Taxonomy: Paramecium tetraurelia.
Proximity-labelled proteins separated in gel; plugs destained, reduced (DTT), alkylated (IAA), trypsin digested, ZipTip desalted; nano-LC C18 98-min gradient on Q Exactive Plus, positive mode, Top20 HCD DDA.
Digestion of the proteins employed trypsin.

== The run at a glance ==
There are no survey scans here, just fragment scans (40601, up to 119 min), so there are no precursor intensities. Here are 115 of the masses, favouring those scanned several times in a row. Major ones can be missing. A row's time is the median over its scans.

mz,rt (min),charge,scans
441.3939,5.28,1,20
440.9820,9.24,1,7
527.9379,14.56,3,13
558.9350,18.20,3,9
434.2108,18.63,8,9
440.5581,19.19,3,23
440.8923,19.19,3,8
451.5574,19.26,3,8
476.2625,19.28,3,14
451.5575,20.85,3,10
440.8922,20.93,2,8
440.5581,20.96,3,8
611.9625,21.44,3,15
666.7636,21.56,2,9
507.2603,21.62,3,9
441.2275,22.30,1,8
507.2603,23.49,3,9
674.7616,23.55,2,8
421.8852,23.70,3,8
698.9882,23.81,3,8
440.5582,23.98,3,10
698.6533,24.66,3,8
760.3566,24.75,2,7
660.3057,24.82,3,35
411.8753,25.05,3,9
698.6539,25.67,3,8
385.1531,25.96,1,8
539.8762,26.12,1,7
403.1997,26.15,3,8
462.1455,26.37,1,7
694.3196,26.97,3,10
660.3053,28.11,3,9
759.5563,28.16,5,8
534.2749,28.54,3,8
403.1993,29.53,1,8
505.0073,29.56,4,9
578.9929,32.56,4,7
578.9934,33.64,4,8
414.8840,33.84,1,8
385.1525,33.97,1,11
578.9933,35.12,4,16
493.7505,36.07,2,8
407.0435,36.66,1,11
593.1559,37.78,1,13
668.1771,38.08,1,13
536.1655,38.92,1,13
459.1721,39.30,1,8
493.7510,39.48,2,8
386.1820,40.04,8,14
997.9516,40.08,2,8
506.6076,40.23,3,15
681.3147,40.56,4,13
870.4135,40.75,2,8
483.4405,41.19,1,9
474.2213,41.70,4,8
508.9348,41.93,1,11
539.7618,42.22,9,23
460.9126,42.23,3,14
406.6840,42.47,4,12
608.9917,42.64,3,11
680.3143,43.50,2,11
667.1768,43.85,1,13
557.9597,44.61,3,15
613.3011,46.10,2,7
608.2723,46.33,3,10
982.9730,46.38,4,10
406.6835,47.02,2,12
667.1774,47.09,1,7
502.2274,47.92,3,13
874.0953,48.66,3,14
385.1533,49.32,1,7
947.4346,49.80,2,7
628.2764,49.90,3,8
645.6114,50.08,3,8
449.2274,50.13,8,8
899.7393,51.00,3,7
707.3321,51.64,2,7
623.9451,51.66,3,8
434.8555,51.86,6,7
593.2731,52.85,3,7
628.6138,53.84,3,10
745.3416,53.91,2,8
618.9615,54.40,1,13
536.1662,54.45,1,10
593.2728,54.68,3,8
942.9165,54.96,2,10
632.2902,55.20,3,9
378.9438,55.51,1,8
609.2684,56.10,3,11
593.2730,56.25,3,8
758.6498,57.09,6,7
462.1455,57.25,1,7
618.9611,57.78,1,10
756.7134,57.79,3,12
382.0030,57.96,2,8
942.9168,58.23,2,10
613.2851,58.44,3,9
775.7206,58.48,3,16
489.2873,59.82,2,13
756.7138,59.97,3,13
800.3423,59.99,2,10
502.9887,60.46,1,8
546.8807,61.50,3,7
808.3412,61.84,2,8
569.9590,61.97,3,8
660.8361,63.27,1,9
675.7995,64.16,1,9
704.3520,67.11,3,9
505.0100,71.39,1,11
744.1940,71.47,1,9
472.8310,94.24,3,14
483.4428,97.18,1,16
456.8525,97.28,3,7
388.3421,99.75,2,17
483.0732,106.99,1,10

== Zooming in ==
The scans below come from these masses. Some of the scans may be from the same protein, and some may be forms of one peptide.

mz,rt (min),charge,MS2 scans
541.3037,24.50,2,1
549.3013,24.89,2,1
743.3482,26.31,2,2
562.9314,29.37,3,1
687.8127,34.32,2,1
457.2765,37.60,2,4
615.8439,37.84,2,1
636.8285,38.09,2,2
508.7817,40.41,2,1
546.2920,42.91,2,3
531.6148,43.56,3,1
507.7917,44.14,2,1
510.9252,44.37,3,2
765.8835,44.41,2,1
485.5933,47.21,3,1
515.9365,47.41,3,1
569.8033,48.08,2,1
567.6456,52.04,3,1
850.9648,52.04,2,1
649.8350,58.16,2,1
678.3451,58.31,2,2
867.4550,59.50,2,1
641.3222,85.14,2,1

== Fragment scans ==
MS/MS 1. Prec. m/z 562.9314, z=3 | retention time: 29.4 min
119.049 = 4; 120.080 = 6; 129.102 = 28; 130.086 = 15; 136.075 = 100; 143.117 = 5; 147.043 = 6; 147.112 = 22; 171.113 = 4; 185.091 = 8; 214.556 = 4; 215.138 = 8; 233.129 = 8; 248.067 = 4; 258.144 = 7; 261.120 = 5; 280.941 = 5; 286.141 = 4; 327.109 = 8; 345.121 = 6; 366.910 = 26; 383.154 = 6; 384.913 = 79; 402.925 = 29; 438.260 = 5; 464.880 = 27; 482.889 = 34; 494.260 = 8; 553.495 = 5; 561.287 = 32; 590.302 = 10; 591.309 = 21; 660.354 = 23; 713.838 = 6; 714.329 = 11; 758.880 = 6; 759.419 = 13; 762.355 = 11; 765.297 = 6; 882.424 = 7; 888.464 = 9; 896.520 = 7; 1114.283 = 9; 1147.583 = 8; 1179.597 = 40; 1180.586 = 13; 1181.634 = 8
Call: YPSC[+57.0215]PGHEVVGEVEK (99%)
Protein: Enoyl reductase (ER) domain-containing protein (GSPATT00015560001, A0DCB5)
Explained peaks: 129.102 is y1-H2O | 130.086 is y1-NH3 | 136.075 is Y immonium | 147.112 is y1 | 185.091 is int. PS | 233.129 is a2 | 248.067 is int. SC[+57.0215] | 258.144 is y2-H2O | 261.120 is b2 | 286.141 is int. VGE | 327.109 is int. PSC[+57.0215]-H2O | 345.121 is int. PSC[+57.0215] | 561.287 is y5 | 590.302 is y11++ | 660.354 is y6 | 713.838 is y13++ | 759.419 is y7 | 762.355 is y14++ | 888.464 is y8 | 1179.597 is y11

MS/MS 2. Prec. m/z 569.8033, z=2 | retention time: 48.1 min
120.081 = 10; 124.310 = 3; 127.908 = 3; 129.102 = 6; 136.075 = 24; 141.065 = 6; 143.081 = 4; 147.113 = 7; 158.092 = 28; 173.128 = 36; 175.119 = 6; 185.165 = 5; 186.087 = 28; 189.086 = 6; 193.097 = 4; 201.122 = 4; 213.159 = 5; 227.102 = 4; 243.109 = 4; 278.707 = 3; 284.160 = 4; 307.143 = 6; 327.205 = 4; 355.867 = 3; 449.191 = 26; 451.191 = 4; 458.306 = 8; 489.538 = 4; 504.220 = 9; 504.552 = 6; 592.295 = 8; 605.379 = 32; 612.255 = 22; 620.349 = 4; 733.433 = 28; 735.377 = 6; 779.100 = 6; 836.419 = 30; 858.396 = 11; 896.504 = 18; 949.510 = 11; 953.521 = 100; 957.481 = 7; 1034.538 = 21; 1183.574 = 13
Call: NAGYQFAIVR (99%)
Protein: Lysozyme (GSPATT00008888001, A0CNS9)
Explained peaks: 120.081 is F immonium | 136.075 is Y immonium | 158.092 is a2 | 175.119 is y1 | 185.165 is int. IV-CO | 186.087 is b2 | 213.159 is int. IV | 243.109 is b3 | 458.306 is y4 | 605.379 is y5 | 733.433 is y6 | 896.504 is y7 | 953.521 is y8

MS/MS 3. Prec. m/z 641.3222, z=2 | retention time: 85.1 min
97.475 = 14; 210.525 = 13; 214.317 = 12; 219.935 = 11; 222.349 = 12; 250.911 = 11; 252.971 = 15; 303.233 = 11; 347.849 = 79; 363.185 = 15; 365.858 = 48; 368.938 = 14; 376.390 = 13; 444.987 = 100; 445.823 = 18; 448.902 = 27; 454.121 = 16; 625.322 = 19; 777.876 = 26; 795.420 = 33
Call: [-17.0265]-QFLDGIYVSEK (90%)
Protein: Large ribosomal subunit protein uL6 alpha-beta domain-containing protein (GSPATT00017109001, A0DI71)
Explained peaks: 363.185 is y3 | 625.322 is y5 | 795.420 is y7

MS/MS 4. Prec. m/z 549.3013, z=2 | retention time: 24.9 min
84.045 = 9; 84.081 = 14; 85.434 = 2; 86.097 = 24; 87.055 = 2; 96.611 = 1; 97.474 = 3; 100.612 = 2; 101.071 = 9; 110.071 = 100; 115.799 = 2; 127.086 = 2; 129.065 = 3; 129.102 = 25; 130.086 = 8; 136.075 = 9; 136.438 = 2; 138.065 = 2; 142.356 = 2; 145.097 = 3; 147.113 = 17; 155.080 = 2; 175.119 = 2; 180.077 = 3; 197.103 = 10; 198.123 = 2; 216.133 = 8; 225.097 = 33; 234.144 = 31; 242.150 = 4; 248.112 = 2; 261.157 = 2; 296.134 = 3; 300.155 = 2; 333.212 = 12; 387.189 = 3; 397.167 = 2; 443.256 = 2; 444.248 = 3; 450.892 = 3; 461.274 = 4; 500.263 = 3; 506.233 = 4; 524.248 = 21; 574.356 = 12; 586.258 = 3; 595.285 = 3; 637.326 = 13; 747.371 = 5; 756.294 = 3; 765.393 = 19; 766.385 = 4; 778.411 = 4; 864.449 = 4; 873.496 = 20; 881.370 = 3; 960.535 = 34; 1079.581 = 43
Call: HSALDIQVSK (99%)
Protein: a variant or close relative of Large ribosomal subunit protein uL6 alpha-beta domain-containing protein (GSPATT00017109001, A0DI71)
Explained peaks: 84.045 is Q-NH3 immonium | 84.081 is K-NH3 immonium | 86.097 is L/I immonium | 101.071 is Q immonium | 110.071 is H immonium | 129.102 is y1-H2O | 130.086 is y1-NH3 | 147.113 is y1 | 197.103 is a2 | 216.133 is y2-H2O | 225.097 is b2 | 234.144 is y2 | 242.150 is int. IQ | 296.134 is b3 | 300.155 is int. ALD | 333.212 is y3 | 387.189 is int. SALD | 443.256 is y4-H2O | 444.248 is y4-NH3 | 461.274 is y4 | 506.233 is b5-H2O | 524.248 is b5 | 574.356 is y5 | 637.326 is b6 | 747.371 is b7-H2O | 765.393 is b7 | 864.449 is b8 | 873.496 is y8 | 960.535 is y9

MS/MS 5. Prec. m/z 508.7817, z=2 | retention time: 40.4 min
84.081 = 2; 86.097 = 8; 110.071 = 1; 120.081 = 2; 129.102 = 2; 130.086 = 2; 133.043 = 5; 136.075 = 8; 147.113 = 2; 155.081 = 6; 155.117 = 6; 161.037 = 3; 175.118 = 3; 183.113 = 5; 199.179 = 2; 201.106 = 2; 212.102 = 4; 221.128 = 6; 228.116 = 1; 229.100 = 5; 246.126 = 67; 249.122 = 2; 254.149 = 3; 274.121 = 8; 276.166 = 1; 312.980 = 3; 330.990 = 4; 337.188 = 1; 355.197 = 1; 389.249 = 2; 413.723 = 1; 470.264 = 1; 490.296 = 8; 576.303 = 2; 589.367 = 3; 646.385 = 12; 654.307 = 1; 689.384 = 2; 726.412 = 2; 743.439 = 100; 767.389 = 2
Call: C[+57.0215]LPGVTITR (99%)
Protein: Large ribosomal subunit protein uL6 alpha-beta domain-containing protein (GSPATT00017109001, A0DI71)
Explained peaks: 86.097 is L/I immonium | 133.043 is a1 | 155.081 is int. PG | 175.118 is y1 | 246.126 is a2 | 254.149 is int. PGV | 274.121 is b2 | 276.166 is y2 | 355.197 is int. PGVT | 389.249 is y3 | 490.296 is y4 | 589.367 is y5 | 646.385 is y6 | 726.412 is y7-NH3 | 743.439 is y7

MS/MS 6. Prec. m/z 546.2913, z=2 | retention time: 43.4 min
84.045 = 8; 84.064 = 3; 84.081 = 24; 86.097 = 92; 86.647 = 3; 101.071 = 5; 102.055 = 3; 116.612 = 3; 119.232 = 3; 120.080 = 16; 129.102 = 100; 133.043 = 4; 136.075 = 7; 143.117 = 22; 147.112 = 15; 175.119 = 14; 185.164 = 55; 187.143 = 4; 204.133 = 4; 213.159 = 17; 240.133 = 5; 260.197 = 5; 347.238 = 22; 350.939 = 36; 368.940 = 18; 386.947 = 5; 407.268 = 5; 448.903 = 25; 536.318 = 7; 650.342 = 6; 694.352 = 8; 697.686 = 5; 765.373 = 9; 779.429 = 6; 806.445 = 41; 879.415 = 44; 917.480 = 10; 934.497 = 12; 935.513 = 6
Call: VLNDNEFLK (99%)
Protein: Rhodanese domain-containing protein (GSPATT00004646001, A0BIA7)
Explained peaks: 84.045 is E-H2O immonium | 84.081 is K-NH3 immonium | 86.097 is L/I immonium | 102.055 is E immonium | 120.080 is F immonium | 129.102 is y1-H2O | 147.112 is y1 | 185.164 is a2 | 213.159 is b2 | 260.197 is y2 | 407.268 is y3 | 536.318 is y4 | 650.342 is y5 | 765.373 is y6 | 879.415 is y7

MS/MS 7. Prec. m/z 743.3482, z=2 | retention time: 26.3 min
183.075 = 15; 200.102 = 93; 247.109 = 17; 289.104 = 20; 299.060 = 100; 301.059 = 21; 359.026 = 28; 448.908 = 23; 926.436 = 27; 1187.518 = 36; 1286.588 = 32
Call: AQVM[+15.9949]NDESSYVVK (90%)
Protein: Uncharacterized protein (GSPATT00038044001, A0CFN7)
Explained peaks: 183.075 is b2-NH3 | 200.102 is b2 | 247.109 is int. VM[+15.9949] | 926.436 is y8 | 1187.518 is y10 | 1286.588 is y11

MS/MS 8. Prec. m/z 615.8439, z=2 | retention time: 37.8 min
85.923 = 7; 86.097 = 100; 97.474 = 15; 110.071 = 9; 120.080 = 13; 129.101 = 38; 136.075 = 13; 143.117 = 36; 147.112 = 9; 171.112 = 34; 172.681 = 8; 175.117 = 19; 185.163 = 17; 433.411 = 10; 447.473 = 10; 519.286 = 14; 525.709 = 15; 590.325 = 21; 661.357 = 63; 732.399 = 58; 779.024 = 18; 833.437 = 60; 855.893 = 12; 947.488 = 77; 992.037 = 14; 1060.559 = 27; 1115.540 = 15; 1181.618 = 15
Call: AVINTAAASSLGR (99%)
Protein: Enoyl reductase (ER) domain-containing protein (GSPATT00031224001, A0BR28)
Explained peaks: 86.097 is L/I immonium | 143.117 is a2 | 171.112 is b2 | 175.117 is y1 | 519.286 is y5 | 590.325 is y6 | 661.357 is y7 | 732.399 is y8 | 833.437 is y9 | 947.488 is y10 | 1060.559 is y11

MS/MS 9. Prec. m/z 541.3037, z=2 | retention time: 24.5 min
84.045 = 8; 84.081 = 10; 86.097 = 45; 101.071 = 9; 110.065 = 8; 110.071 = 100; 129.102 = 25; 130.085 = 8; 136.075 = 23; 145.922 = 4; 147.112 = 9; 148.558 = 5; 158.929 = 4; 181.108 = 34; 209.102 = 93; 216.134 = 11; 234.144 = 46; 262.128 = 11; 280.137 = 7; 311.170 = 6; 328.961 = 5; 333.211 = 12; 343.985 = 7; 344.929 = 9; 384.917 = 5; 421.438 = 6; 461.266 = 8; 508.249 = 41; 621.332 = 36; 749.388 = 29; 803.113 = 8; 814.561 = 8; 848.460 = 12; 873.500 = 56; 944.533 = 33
Call: HAALDIQVSK (99%)
Protein: a variant or close relative of Large ribosomal subunit protein uL6 alpha-beta domain-containing protein (GSPATT00017109001, A0DI71)
Explained peaks: 84.045 is Q-NH3 immonium | 84.081 is K-NH3 immonium | 86.097 is L/I immonium | 101.071 is Q immonium | 110.071 is H immonium | 129.102 is y1-H2O | 130.085 is y1-NH3 | 147.112 is y1 | 181.108 is a2 | 209.102 is b2 | 216.134 is y2-H2O | 234.144 is y2 | 262.128 is b3-H2O | 280.137 is b3 | 311.170 is b6++ | 333.211 is y3 | 461.266 is y4 | 508.249 is b5 | 621.332 is b6 | 749.388 is b7 | 848.460 is b8 | 873.500 is y8 | 944.533 is y9

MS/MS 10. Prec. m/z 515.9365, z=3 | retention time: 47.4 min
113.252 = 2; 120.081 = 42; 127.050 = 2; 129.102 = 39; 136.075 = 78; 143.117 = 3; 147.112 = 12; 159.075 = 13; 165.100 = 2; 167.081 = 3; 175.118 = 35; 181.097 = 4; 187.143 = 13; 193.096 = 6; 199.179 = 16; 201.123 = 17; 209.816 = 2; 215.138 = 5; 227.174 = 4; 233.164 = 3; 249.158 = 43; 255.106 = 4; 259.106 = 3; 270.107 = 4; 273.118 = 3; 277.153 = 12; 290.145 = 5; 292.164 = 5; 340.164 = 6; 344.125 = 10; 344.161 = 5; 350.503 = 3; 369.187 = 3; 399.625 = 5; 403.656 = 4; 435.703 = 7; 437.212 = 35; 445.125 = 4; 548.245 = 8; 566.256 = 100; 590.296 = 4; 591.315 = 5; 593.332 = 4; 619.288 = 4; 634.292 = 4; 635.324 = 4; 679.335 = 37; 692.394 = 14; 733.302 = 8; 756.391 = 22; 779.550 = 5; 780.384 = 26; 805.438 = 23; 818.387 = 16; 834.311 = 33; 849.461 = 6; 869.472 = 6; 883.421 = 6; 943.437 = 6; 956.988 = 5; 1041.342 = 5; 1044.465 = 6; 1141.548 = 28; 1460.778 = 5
Call: IYKPTYTIEFDR (99%)
Protein: Uncharacterized protein (GSPATT00038044001, A0CFN7)
Explained peaks: 120.081 is F immonium | 136.075 is Y immonium | 175.118 is y1 | 187.143 is int. TI-CO | 215.138 is int. TI | 249.158 is a2 | 273.118 is y2-NH3 | 277.153 is b2 | 290.145 is y2 | 292.164 is int. YK | 437.212 is y3 | 548.245 is y4-H2O | 566.256 is y4 | 635.324 is y10++ | 679.335 is y5 | 780.384 is y6 | 943.437 is y7 | 1141.548 is y9

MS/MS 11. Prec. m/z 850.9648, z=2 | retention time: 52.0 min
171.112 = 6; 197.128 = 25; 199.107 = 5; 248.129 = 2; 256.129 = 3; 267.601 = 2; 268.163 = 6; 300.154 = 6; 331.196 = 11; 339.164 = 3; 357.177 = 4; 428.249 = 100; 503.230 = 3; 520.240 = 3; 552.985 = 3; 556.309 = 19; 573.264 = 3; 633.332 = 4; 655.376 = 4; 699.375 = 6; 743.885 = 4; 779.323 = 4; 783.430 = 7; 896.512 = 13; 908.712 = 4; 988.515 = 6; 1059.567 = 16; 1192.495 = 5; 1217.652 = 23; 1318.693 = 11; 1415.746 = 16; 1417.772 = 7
Call: LTAPTGTYIQVGAPPSK (99%)
Protein: Enoyl reductase (ER) domain-containing protein (GSPATT00015560001, A0DCB5)
Explained peaks: 171.112 is int. PT-CO | 197.128 is b2-H2O | 199.107 is int. PT | 256.129 is int. PTG | 268.163 is b3-H2O | 331.196 is y3 | 357.177 is int. PTGT | 428.249 is y4 | 520.240 is int. PTGTY | 556.309 is y6 | 655.376 is y7 | 699.375 is y14-H2O++ | 743.885 is y15++ | 783.430 is y8 | 896.512 is y9 | 1059.567 is y10 | 1217.652 is y12 | 1318.693 is y13 | 1415.746 is y14

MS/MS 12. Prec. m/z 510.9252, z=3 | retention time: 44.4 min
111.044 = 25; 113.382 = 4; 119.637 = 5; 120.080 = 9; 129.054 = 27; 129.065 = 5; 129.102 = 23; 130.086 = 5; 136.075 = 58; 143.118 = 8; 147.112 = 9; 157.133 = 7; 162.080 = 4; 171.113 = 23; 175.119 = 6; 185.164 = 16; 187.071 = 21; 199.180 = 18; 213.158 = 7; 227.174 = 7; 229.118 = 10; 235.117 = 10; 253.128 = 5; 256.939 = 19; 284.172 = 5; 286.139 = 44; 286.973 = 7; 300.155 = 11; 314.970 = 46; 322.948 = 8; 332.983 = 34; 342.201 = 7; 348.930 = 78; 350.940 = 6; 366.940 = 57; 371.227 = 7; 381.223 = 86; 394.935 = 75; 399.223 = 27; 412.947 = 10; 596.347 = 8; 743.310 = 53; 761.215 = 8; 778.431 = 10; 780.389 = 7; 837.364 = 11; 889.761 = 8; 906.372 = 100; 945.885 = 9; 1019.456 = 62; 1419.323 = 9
Call: IGEVLLYSC[+57.0215]DPHK (99%)
Protein: Uncharacterized protein (GSPATT00038044001, A0CFN7)
Explained peaks: 129.102 is y1-H2O | 130.086 is y1-NH3 | 136.075 is Y immonium | 143.118 is a2 | 147.112 is y1 | 171.113 is b2 | 284.172 is y2 | 286.139 is int. GEV | 300.155 is b3 | 342.201 is int. EVL | 371.227 is a4 | 381.223 is y3 | 399.223 is b4 | 743.310 is y6 | 906.372 is y7 | 1019.456 is y8

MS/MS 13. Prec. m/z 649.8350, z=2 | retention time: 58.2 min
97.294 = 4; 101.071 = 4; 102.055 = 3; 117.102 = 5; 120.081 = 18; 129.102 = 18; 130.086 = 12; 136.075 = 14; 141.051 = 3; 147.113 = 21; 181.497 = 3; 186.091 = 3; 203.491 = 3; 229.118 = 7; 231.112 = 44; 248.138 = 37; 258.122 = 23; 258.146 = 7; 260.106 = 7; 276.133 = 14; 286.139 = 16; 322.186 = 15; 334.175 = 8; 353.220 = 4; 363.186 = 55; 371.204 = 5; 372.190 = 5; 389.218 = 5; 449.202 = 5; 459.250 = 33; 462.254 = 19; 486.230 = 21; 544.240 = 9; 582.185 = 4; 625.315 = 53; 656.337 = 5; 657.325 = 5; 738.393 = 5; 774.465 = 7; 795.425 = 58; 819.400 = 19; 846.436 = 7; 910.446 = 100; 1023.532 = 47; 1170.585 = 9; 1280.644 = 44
Relative to scan 3, this peptide measures about 17.03 Da heavier. The peaks in common include that scan's y3, y5 and y7.
Call: QFLDGIYVSEK (99%)
Protein: Large ribosomal subunit protein uL6 alpha-beta domain-containing protein (GSPATT00017109001, A0DI71)
Explained peaks: 101.071 is a1 | 102.055 is E immonium | 120.081 is F immonium | 129.102 is y1-H2O | 130.086 is y1-NH3 | 136.075 is Y immonium | 147.113 is y1 | 229.118 is int. LD | 248.138 is a2 | 258.122 is b2-H2O | 258.146 is y2-H2O | 276.133 is b2 | 286.139 is int. LDG | 334.175 is int. GIY | 363.186 is y3 | 371.204 is b3-H2O | 372.190 is b3-NH3 | 389.218 is b3 | 449.202 is int. DGIY | 462.254 is y4 | 486.230 is b4-H2O | 544.240 is b5-NH3 | 625.315 is y5 | 656.337 is b6-H2O | 657.325 is b6-NH3 | 738.393 is y6 | 795.425 is y7 | 819.400 is b7-H2O | 910.446 is y8 | 1023.532 is b9 | 1170.585 is y10

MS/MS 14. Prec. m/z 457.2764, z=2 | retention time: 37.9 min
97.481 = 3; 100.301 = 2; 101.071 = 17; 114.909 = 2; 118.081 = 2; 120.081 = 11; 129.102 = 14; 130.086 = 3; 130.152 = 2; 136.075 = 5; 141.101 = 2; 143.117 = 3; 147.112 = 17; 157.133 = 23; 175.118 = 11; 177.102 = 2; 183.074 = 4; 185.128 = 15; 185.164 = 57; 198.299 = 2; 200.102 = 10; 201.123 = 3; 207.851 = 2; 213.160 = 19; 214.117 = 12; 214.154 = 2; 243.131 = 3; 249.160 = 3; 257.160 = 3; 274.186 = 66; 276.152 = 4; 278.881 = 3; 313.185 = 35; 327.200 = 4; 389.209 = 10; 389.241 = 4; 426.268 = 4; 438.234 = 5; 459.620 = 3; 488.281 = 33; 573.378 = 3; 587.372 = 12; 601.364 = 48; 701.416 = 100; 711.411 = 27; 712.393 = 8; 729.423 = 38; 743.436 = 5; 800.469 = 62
Call: LAQIVDVR (99%)
Protein: Rhodanese domain-containing protein (GSPATT00004646001, A0BIA7)
Explained peaks: 101.071 is Q immonium | 157.133 is a2 | 175.118 is y1 | 185.128 is b2 | 185.164 is int. IV-CO | 200.102 is int. AQ | 213.160 is int. IV | 257.160 is y2-NH3 | 274.186 is y2 | 313.185 is b3 | 389.209 is y3 | 426.268 is b4 | 488.281 is y4 | 601.364 is y5 | 711.411 is y6-H2O | 712.393 is y6-NH3 | 729.423 is y6

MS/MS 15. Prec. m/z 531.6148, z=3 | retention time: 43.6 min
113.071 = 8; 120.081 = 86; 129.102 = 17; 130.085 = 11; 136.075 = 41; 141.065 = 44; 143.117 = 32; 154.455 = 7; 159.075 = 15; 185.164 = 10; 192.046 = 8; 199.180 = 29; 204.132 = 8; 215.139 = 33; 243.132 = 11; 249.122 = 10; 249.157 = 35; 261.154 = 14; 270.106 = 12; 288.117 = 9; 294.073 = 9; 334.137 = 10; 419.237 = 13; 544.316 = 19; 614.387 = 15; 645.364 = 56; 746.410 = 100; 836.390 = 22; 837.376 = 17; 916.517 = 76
Call: GTEIFEGLTTGRPSK (90%)
Protein: NADH dehydrogenase [ubiquinone] 1 beta subcomplex subunit 9 (GSPATT00025169001, A0EAW8)
Explained peaks: 120.081 is F immonium | 129.102 is y1-H2O | 130.085 is y1-NH3 | 141.065 is b2-H2O | 159.075 is b2 | 215.139 is int. LT | 243.132 is int. EI | 270.106 is b3-H2O | 288.117 is b3 | 334.137 is int. FEG | 544.316 is y5 | 645.364 is y6 | 746.410 is y7 | 916.517 is y9

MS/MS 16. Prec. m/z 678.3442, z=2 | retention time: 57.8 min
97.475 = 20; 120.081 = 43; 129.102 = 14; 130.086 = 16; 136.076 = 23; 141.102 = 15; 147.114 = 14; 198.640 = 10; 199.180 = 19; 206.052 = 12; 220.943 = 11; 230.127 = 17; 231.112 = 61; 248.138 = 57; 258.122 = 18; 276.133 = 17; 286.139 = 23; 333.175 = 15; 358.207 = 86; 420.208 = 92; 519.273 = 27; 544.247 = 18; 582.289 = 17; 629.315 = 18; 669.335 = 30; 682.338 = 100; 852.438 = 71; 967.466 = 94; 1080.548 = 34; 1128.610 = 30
Compared with scan 13, this peptide measures about 57.02 Da heavier. Shared peaks include scan 13's b2 and y1. Shifted by that mass: scan 13's y3 to 420.208, y4 to 519.273, y5 to 682.338, y7 to 852.438, y8 to 967.466.
Call: QFLDGIYVSE[+57.0215]K (90%)
Protein: Large ribosomal subunit protein uL6 alpha-beta domain-containing protein (GSPATT00017109001, A0DI71)
Explained peaks: 120.081 is F immonium | 129.102 is y1-H2O | 130.086 is y1-NH3 | 136.076 is Y immonium | 147.114 is y1 | 248.138 is a2 | 258.122 is b2-H2O | 276.133 is b2 | 286.139 is int. LDG | 333.175 is y2 | 420.208 is y3 | 519.273 is y4 | 544.247 is b5-NH3 | 669.335 is prec-H2O++ | 682.338 is y5 | 852.438 is y7 | 967.466 is y8 | 1080.548 is y9

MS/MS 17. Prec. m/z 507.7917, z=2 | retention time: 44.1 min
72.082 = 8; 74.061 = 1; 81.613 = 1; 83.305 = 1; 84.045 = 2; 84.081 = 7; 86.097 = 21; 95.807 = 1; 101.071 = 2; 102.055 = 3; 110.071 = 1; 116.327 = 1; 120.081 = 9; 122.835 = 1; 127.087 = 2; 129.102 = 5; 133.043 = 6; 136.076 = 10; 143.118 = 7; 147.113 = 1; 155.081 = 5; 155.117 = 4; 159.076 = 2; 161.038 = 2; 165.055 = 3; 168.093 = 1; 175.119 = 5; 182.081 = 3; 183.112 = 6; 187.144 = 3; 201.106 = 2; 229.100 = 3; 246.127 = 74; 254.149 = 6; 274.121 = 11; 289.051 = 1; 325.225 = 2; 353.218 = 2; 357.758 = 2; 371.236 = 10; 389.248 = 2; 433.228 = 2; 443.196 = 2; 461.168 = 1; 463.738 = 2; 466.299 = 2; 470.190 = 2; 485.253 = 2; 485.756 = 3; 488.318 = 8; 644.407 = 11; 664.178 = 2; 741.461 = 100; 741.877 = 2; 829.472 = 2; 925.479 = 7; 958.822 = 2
Call: C[+57.0215]LPGVVITR (95%)
Protein: a variant or close relative of Large ribosomal subunit protein uL6 alpha-beta domain-containing protein (GSPATT00017109001, A0DI71)
Explained peaks: 72.082 is V immonium | 74.061 is T immonium | 86.097 is L/I immonium | 127.087 is int. PG-CO | 133.043 is a1 | 155.081 is int. PG | 175.119 is y1 | 246.127 is a2 | 254.149 is int. PGV | 274.121 is b2 | 353.218 is int. PGVV | 371.236 is y7++ | 389.248 is y3 | 466.299 is int. PGVVI | 488.318 is y4 | 644.407 is y6 | 741.461 is y7

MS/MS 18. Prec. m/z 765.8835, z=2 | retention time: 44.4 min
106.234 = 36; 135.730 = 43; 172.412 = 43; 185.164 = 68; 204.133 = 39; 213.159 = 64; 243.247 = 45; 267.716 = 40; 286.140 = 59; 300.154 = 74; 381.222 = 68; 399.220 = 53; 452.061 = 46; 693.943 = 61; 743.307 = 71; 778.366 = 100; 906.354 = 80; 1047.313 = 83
The same neutral mass as scan 12, in a different charge state and at about the same time. Shared peaks include scan 12's b3, b4, y3 and y6.
Call: IGEVLLYSC[+57.0215]DPHK (90%)
Protein: Uncharacterized protein (GSPATT00038044001, A0CFN7)
Explained peaks: 286.140 is int. GEV | 300.154 is b3 | 381.222 is y3 | 399.220 is b4 | 743.307 is y6

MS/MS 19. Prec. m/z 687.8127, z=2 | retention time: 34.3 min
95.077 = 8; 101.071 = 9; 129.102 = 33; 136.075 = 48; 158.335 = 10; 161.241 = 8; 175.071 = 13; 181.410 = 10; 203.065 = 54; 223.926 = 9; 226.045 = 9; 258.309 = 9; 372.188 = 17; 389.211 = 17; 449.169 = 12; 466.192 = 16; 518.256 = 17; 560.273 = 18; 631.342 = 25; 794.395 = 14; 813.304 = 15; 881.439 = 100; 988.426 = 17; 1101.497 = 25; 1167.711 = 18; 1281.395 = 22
Call: SDAGYSYLENQK (99%)
Protein: NADH dehydrogenase [ubiquinone] 1 beta subcomplex subunit 9 (GSPATT00025169001, A0EAW8)
Explained peaks: 101.071 is Q immonium | 129.102 is y1-H2O | 136.075 is Y immonium | 175.071 is a2 | 203.065 is b2 | 372.188 is y3-NH3 | 389.211 is y3 | 518.256 is y4 | 631.342 is y5 | 794.395 is y6 | 881.439 is y7

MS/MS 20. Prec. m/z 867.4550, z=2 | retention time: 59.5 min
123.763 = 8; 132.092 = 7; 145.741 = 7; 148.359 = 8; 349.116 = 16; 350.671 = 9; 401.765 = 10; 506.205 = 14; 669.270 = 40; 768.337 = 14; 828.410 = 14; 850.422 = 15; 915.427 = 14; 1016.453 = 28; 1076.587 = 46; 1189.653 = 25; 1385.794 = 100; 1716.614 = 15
Call: SNM[+15.9949]PVILINQSAFQR (90%)
Protein: Protein kinase domain-containing protein (GSPATT00003198001, A0DYW3)
Explained peaks: 349.116 is b3 | 850.422 is y7 | 1076.587 is y9 | 1189.653 is y10 | 1385.794 is y12

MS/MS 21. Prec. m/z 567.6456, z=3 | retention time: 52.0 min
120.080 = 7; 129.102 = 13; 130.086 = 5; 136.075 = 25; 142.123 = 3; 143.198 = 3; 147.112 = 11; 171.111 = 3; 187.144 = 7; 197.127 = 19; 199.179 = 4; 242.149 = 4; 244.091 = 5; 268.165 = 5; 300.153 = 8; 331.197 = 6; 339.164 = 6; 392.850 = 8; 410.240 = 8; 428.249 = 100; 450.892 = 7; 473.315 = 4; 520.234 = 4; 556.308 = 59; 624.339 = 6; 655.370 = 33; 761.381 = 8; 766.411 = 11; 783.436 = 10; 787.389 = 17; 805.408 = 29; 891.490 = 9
Same neutral mass as scan 11, at another charge and at about the same time. Recurring here: that scan's y3, y4, y6, y7 and y8.
Call: LTAPTGTYIQVGAPPSK (90%)
Protein: Enoyl reductase (ER) domain-containing protein (GSPATT00015560001, A0DCB5)
Explained peaks: 129.102 is y1-H2O | 130.086 is y1-NH3 | 136.075 is Y immonium | 147.112 is y1 | 187.144 is a2 | 197.127 is b2-H2O | 242.149 is int. IQ | 268.165 is b3-H2O | 331.197 is y3 | 410.240 is y4-H2O | 428.249 is y4 | 556.308 is y6 | 624.339 is b7-H2O | 655.370 is y7 | 766.411 is y8-NH3 | 783.436 is y8 | 787.389 is b8-H2O | 805.408 is b8

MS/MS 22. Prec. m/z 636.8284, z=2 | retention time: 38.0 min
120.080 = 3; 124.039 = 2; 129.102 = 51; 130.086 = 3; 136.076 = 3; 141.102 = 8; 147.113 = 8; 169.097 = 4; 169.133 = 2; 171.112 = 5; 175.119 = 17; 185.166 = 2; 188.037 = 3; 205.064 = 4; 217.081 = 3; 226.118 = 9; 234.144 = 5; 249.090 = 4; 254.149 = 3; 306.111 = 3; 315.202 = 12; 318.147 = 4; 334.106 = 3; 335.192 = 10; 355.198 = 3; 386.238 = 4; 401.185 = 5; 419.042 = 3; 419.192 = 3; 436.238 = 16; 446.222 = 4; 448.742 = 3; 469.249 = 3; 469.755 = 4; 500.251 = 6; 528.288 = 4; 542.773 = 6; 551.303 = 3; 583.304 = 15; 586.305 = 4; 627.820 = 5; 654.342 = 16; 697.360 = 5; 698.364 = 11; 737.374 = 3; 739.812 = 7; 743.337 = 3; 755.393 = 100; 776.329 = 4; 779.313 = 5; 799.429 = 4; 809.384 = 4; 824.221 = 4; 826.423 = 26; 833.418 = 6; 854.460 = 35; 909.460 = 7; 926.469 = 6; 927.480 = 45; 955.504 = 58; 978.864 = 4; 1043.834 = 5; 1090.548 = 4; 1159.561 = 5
Call: LGM[+15.9949]TVTAFTTSK (99%)
Protein: Enoyl reductase (ER) domain-containing protein (GSPATT00015560001, A0DCB5)
Explained peaks: 120.080 is F immonium | 129.102 is y1-H2O | 130.086 is y1-NH3 | 147.113 is y1 | 171.112 is b2 | 205.064 is int. GM[+15.9949] | 234.144 is y2 | 249.090 is int. M[+15.9949]T | 254.149 is b3-CH4SO | 306.111 is int. GM[+15.9949]T | 318.147 is b3 | 335.192 is y3 | 355.198 is b4-CH4SO | 401.185 is b4-H2O | 419.192 is b4 | 436.238 is y4 | 469.249 is y9-H2O++ | 500.251 is b5-H2O | 542.773 is y10-H2O++ | 583.304 is y5 | 627.820 is prec-H2O++ | 654.342 is y6 | 737.374 is y7-H2O | 755.393 is y7 | 854.460 is y8 | 955.504 is y9 | 1159.561 is y11

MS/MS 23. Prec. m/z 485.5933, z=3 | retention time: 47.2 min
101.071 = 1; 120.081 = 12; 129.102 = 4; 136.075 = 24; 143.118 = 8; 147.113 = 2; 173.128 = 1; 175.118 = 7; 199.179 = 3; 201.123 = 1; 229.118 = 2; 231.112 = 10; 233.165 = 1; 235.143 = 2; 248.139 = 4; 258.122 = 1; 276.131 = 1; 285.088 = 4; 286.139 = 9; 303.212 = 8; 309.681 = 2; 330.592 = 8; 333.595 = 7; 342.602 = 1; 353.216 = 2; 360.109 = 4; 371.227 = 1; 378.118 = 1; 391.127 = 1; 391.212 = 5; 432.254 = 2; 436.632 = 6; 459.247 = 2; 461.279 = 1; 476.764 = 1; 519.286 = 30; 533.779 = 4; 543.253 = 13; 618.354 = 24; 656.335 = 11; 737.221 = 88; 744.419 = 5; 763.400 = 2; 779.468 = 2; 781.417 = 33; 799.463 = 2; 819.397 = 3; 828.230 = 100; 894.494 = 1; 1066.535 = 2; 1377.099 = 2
Relative to scan 16, the neutral mass is about 99.08 Da heavier. Recurring here: that scan's b2. Shifted by that mass: that scan's y2 to 432.254 (y3 here), y3 to 519.286 (y4 here), y4 to 618.354 (y5 here), y5 to 781.417 (y6 here).
Call: QFLDGIYVSEKR (99%)
Protein: Large ribosomal subunit protein uL6 alpha-beta domain-containing protein (GSPATT00017109001, A0DI71)
Explained peaks: 101.071 is a1 | 120.081 is F immonium | 136.075 is Y immonium | 175.118 is y1 | 201.123 is int. LD-CO | 229.118 is int. LD | 248.139 is a2 | 258.122 is b2-H2O | 276.131 is b2 | 286.139 is int. LDG | 303.212 is y2 | 309.681 is y5++ | 391.212 is y6++ | 432.254 is y3 | 519.286 is y4 | 533.779 is y9++ | 543.253 is b5-H2O | 618.354 is y5 | 656.335 is b6-H2O | 763.400 is y6-H2O | 781.417 is y6 | 819.397 is b7-H2O | 894.494 is y7

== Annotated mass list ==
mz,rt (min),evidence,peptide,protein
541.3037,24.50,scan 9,HAALDIQVSK,a variant or close relative of Large ribosomal subunit protein uL6 alpha-beta domain-containing protein (A0DI71)
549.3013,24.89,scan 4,HSALDIQVSK,a variant or close relative of Large ribosomal subunit protein uL6 alpha-beta domain-containing protein (A0DI71)
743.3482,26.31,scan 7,AQVM[+15.9949]NDESSYVVK,Uncharacterized protein (A0CFN7)
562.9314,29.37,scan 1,YPSC[+57.0215]PGHEVVGEVEK,Enoyl reductase (ER) domain-containing protein (A0DCB5)
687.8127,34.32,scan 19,SDAGYSYLENQK,NADH dehydrogenase [ubiquinone] 1 beta subcomplex subunit 9 (A0EAW8)
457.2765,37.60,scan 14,LAQIVDVR,Rhodanese domain-containing protein (A0BIA7)
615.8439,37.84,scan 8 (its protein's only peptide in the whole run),AVINTAAASSLGR,Enoyl reductase (ER) domain-containing protein (A0BR28) (rests on one peptide)
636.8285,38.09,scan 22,LGM[+15.9949]TVTAFTTSK,Enoyl reductase (ER) domain-containing protein (A0DCB5)
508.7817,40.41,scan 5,C[+57.0215]LPGVTITR,Large ribosomal subunit protein uL6 alpha-beta domain-containing protein (A0DI71)
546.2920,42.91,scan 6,VLNDNEFLK,Rhodanese domain-containing protein (A0BIA7)
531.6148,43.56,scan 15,GTEIFEGLTTGRPSK,NADH dehydrogenase [ubiquinone] 1 beta subcomplex subunit 9 (A0EAW8)
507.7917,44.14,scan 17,C[+57.0215]LPGVVITR,a variant or close relative of Large ribosomal subunit protein uL6 alpha-beta domain-containing protein (A0DI71)
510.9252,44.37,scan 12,IGEVLLYSC[+57.0215]DPHK,Uncharacterized protein (A0CFN7)
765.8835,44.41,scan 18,IGEVLLYSC[+57.0215]DPHK,Uncharacterized protein (A0CFN7)
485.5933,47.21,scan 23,QFLDGIYVSEKR,Large ribosomal subunit protein uL6 alpha-beta domain-containing protein (A0DI71)
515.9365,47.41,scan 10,IYKPTYTIEFDR,Uncharacterized protein (A0CFN7)
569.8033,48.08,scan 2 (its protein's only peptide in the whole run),NAGYQFAIVR,Lysozyme (A0CNS9) (rests on one peptide)
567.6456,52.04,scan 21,LTAPTGTYIQVGAPPSK,Enoyl reductase (ER) domain-containing protein (A0DCB5)
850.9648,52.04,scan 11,LTAPTGTYIQVGAPPSK,Enoyl reductase (ER) domain-containing protein (A0DCB5)
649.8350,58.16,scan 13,QFLDGIYVSEK,Large ribosomal subunit protein uL6 alpha-beta domain-containing protein (A0DI71)
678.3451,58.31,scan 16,QFLDGIYVSE[+57.0215]K,Large ribosomal subunit protein uL6 alpha-beta domain-containing protein (A0DI71)
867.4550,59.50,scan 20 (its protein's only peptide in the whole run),SNM[+15.9949]PVILINQSAFQR,Protein kinase domain-containing protein (A0DYW3) (rests on one peptide)
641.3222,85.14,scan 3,[-17.0265]-QFLDGIYVSEK,Large ribosomal subunit protein uL6 alpha-beta domain-containing protein (A0DI71)

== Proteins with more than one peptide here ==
- Scans 1, 11, 21 and 22: 3 peptides of Enoyl reductase (ER) domain-containing protein (GSPATT00015560001, A0DCB5). These scans cover residues 111-125, 243-254 and 305-321 of its 404 residues.
- Scans 3, 4, 5, 9, 13, 16, 17 and 23: 6 peptides of Large ribosomal subunit protein uL6 alpha-beta domain-containing protein (GSPATT00017109001, A0DI71) or of its close relatives.
- Scans 6 and 14: 2 peptides of Rhodanese domain-containing protein (GSPATT00004646001, A0BIA7). These scans cover residues 133-141 and 411-418 of its 489 residues.
- Scans 7, 10, 12 and 18: 3 peptides of Uncharacterized protein (GSPATT00038044001, A0CFN7). These scans cover residues 34-46 and 50-74 of its 261 residues.
- Scans 15 and 19: 2 peptides of NADH dehydrogenase [ubiquinone] 1 beta subcomplex subunit 9 (GSPATT00025169001, A0EAW8). These scans cover residues 36-50 and 142-153 of its 173 residues.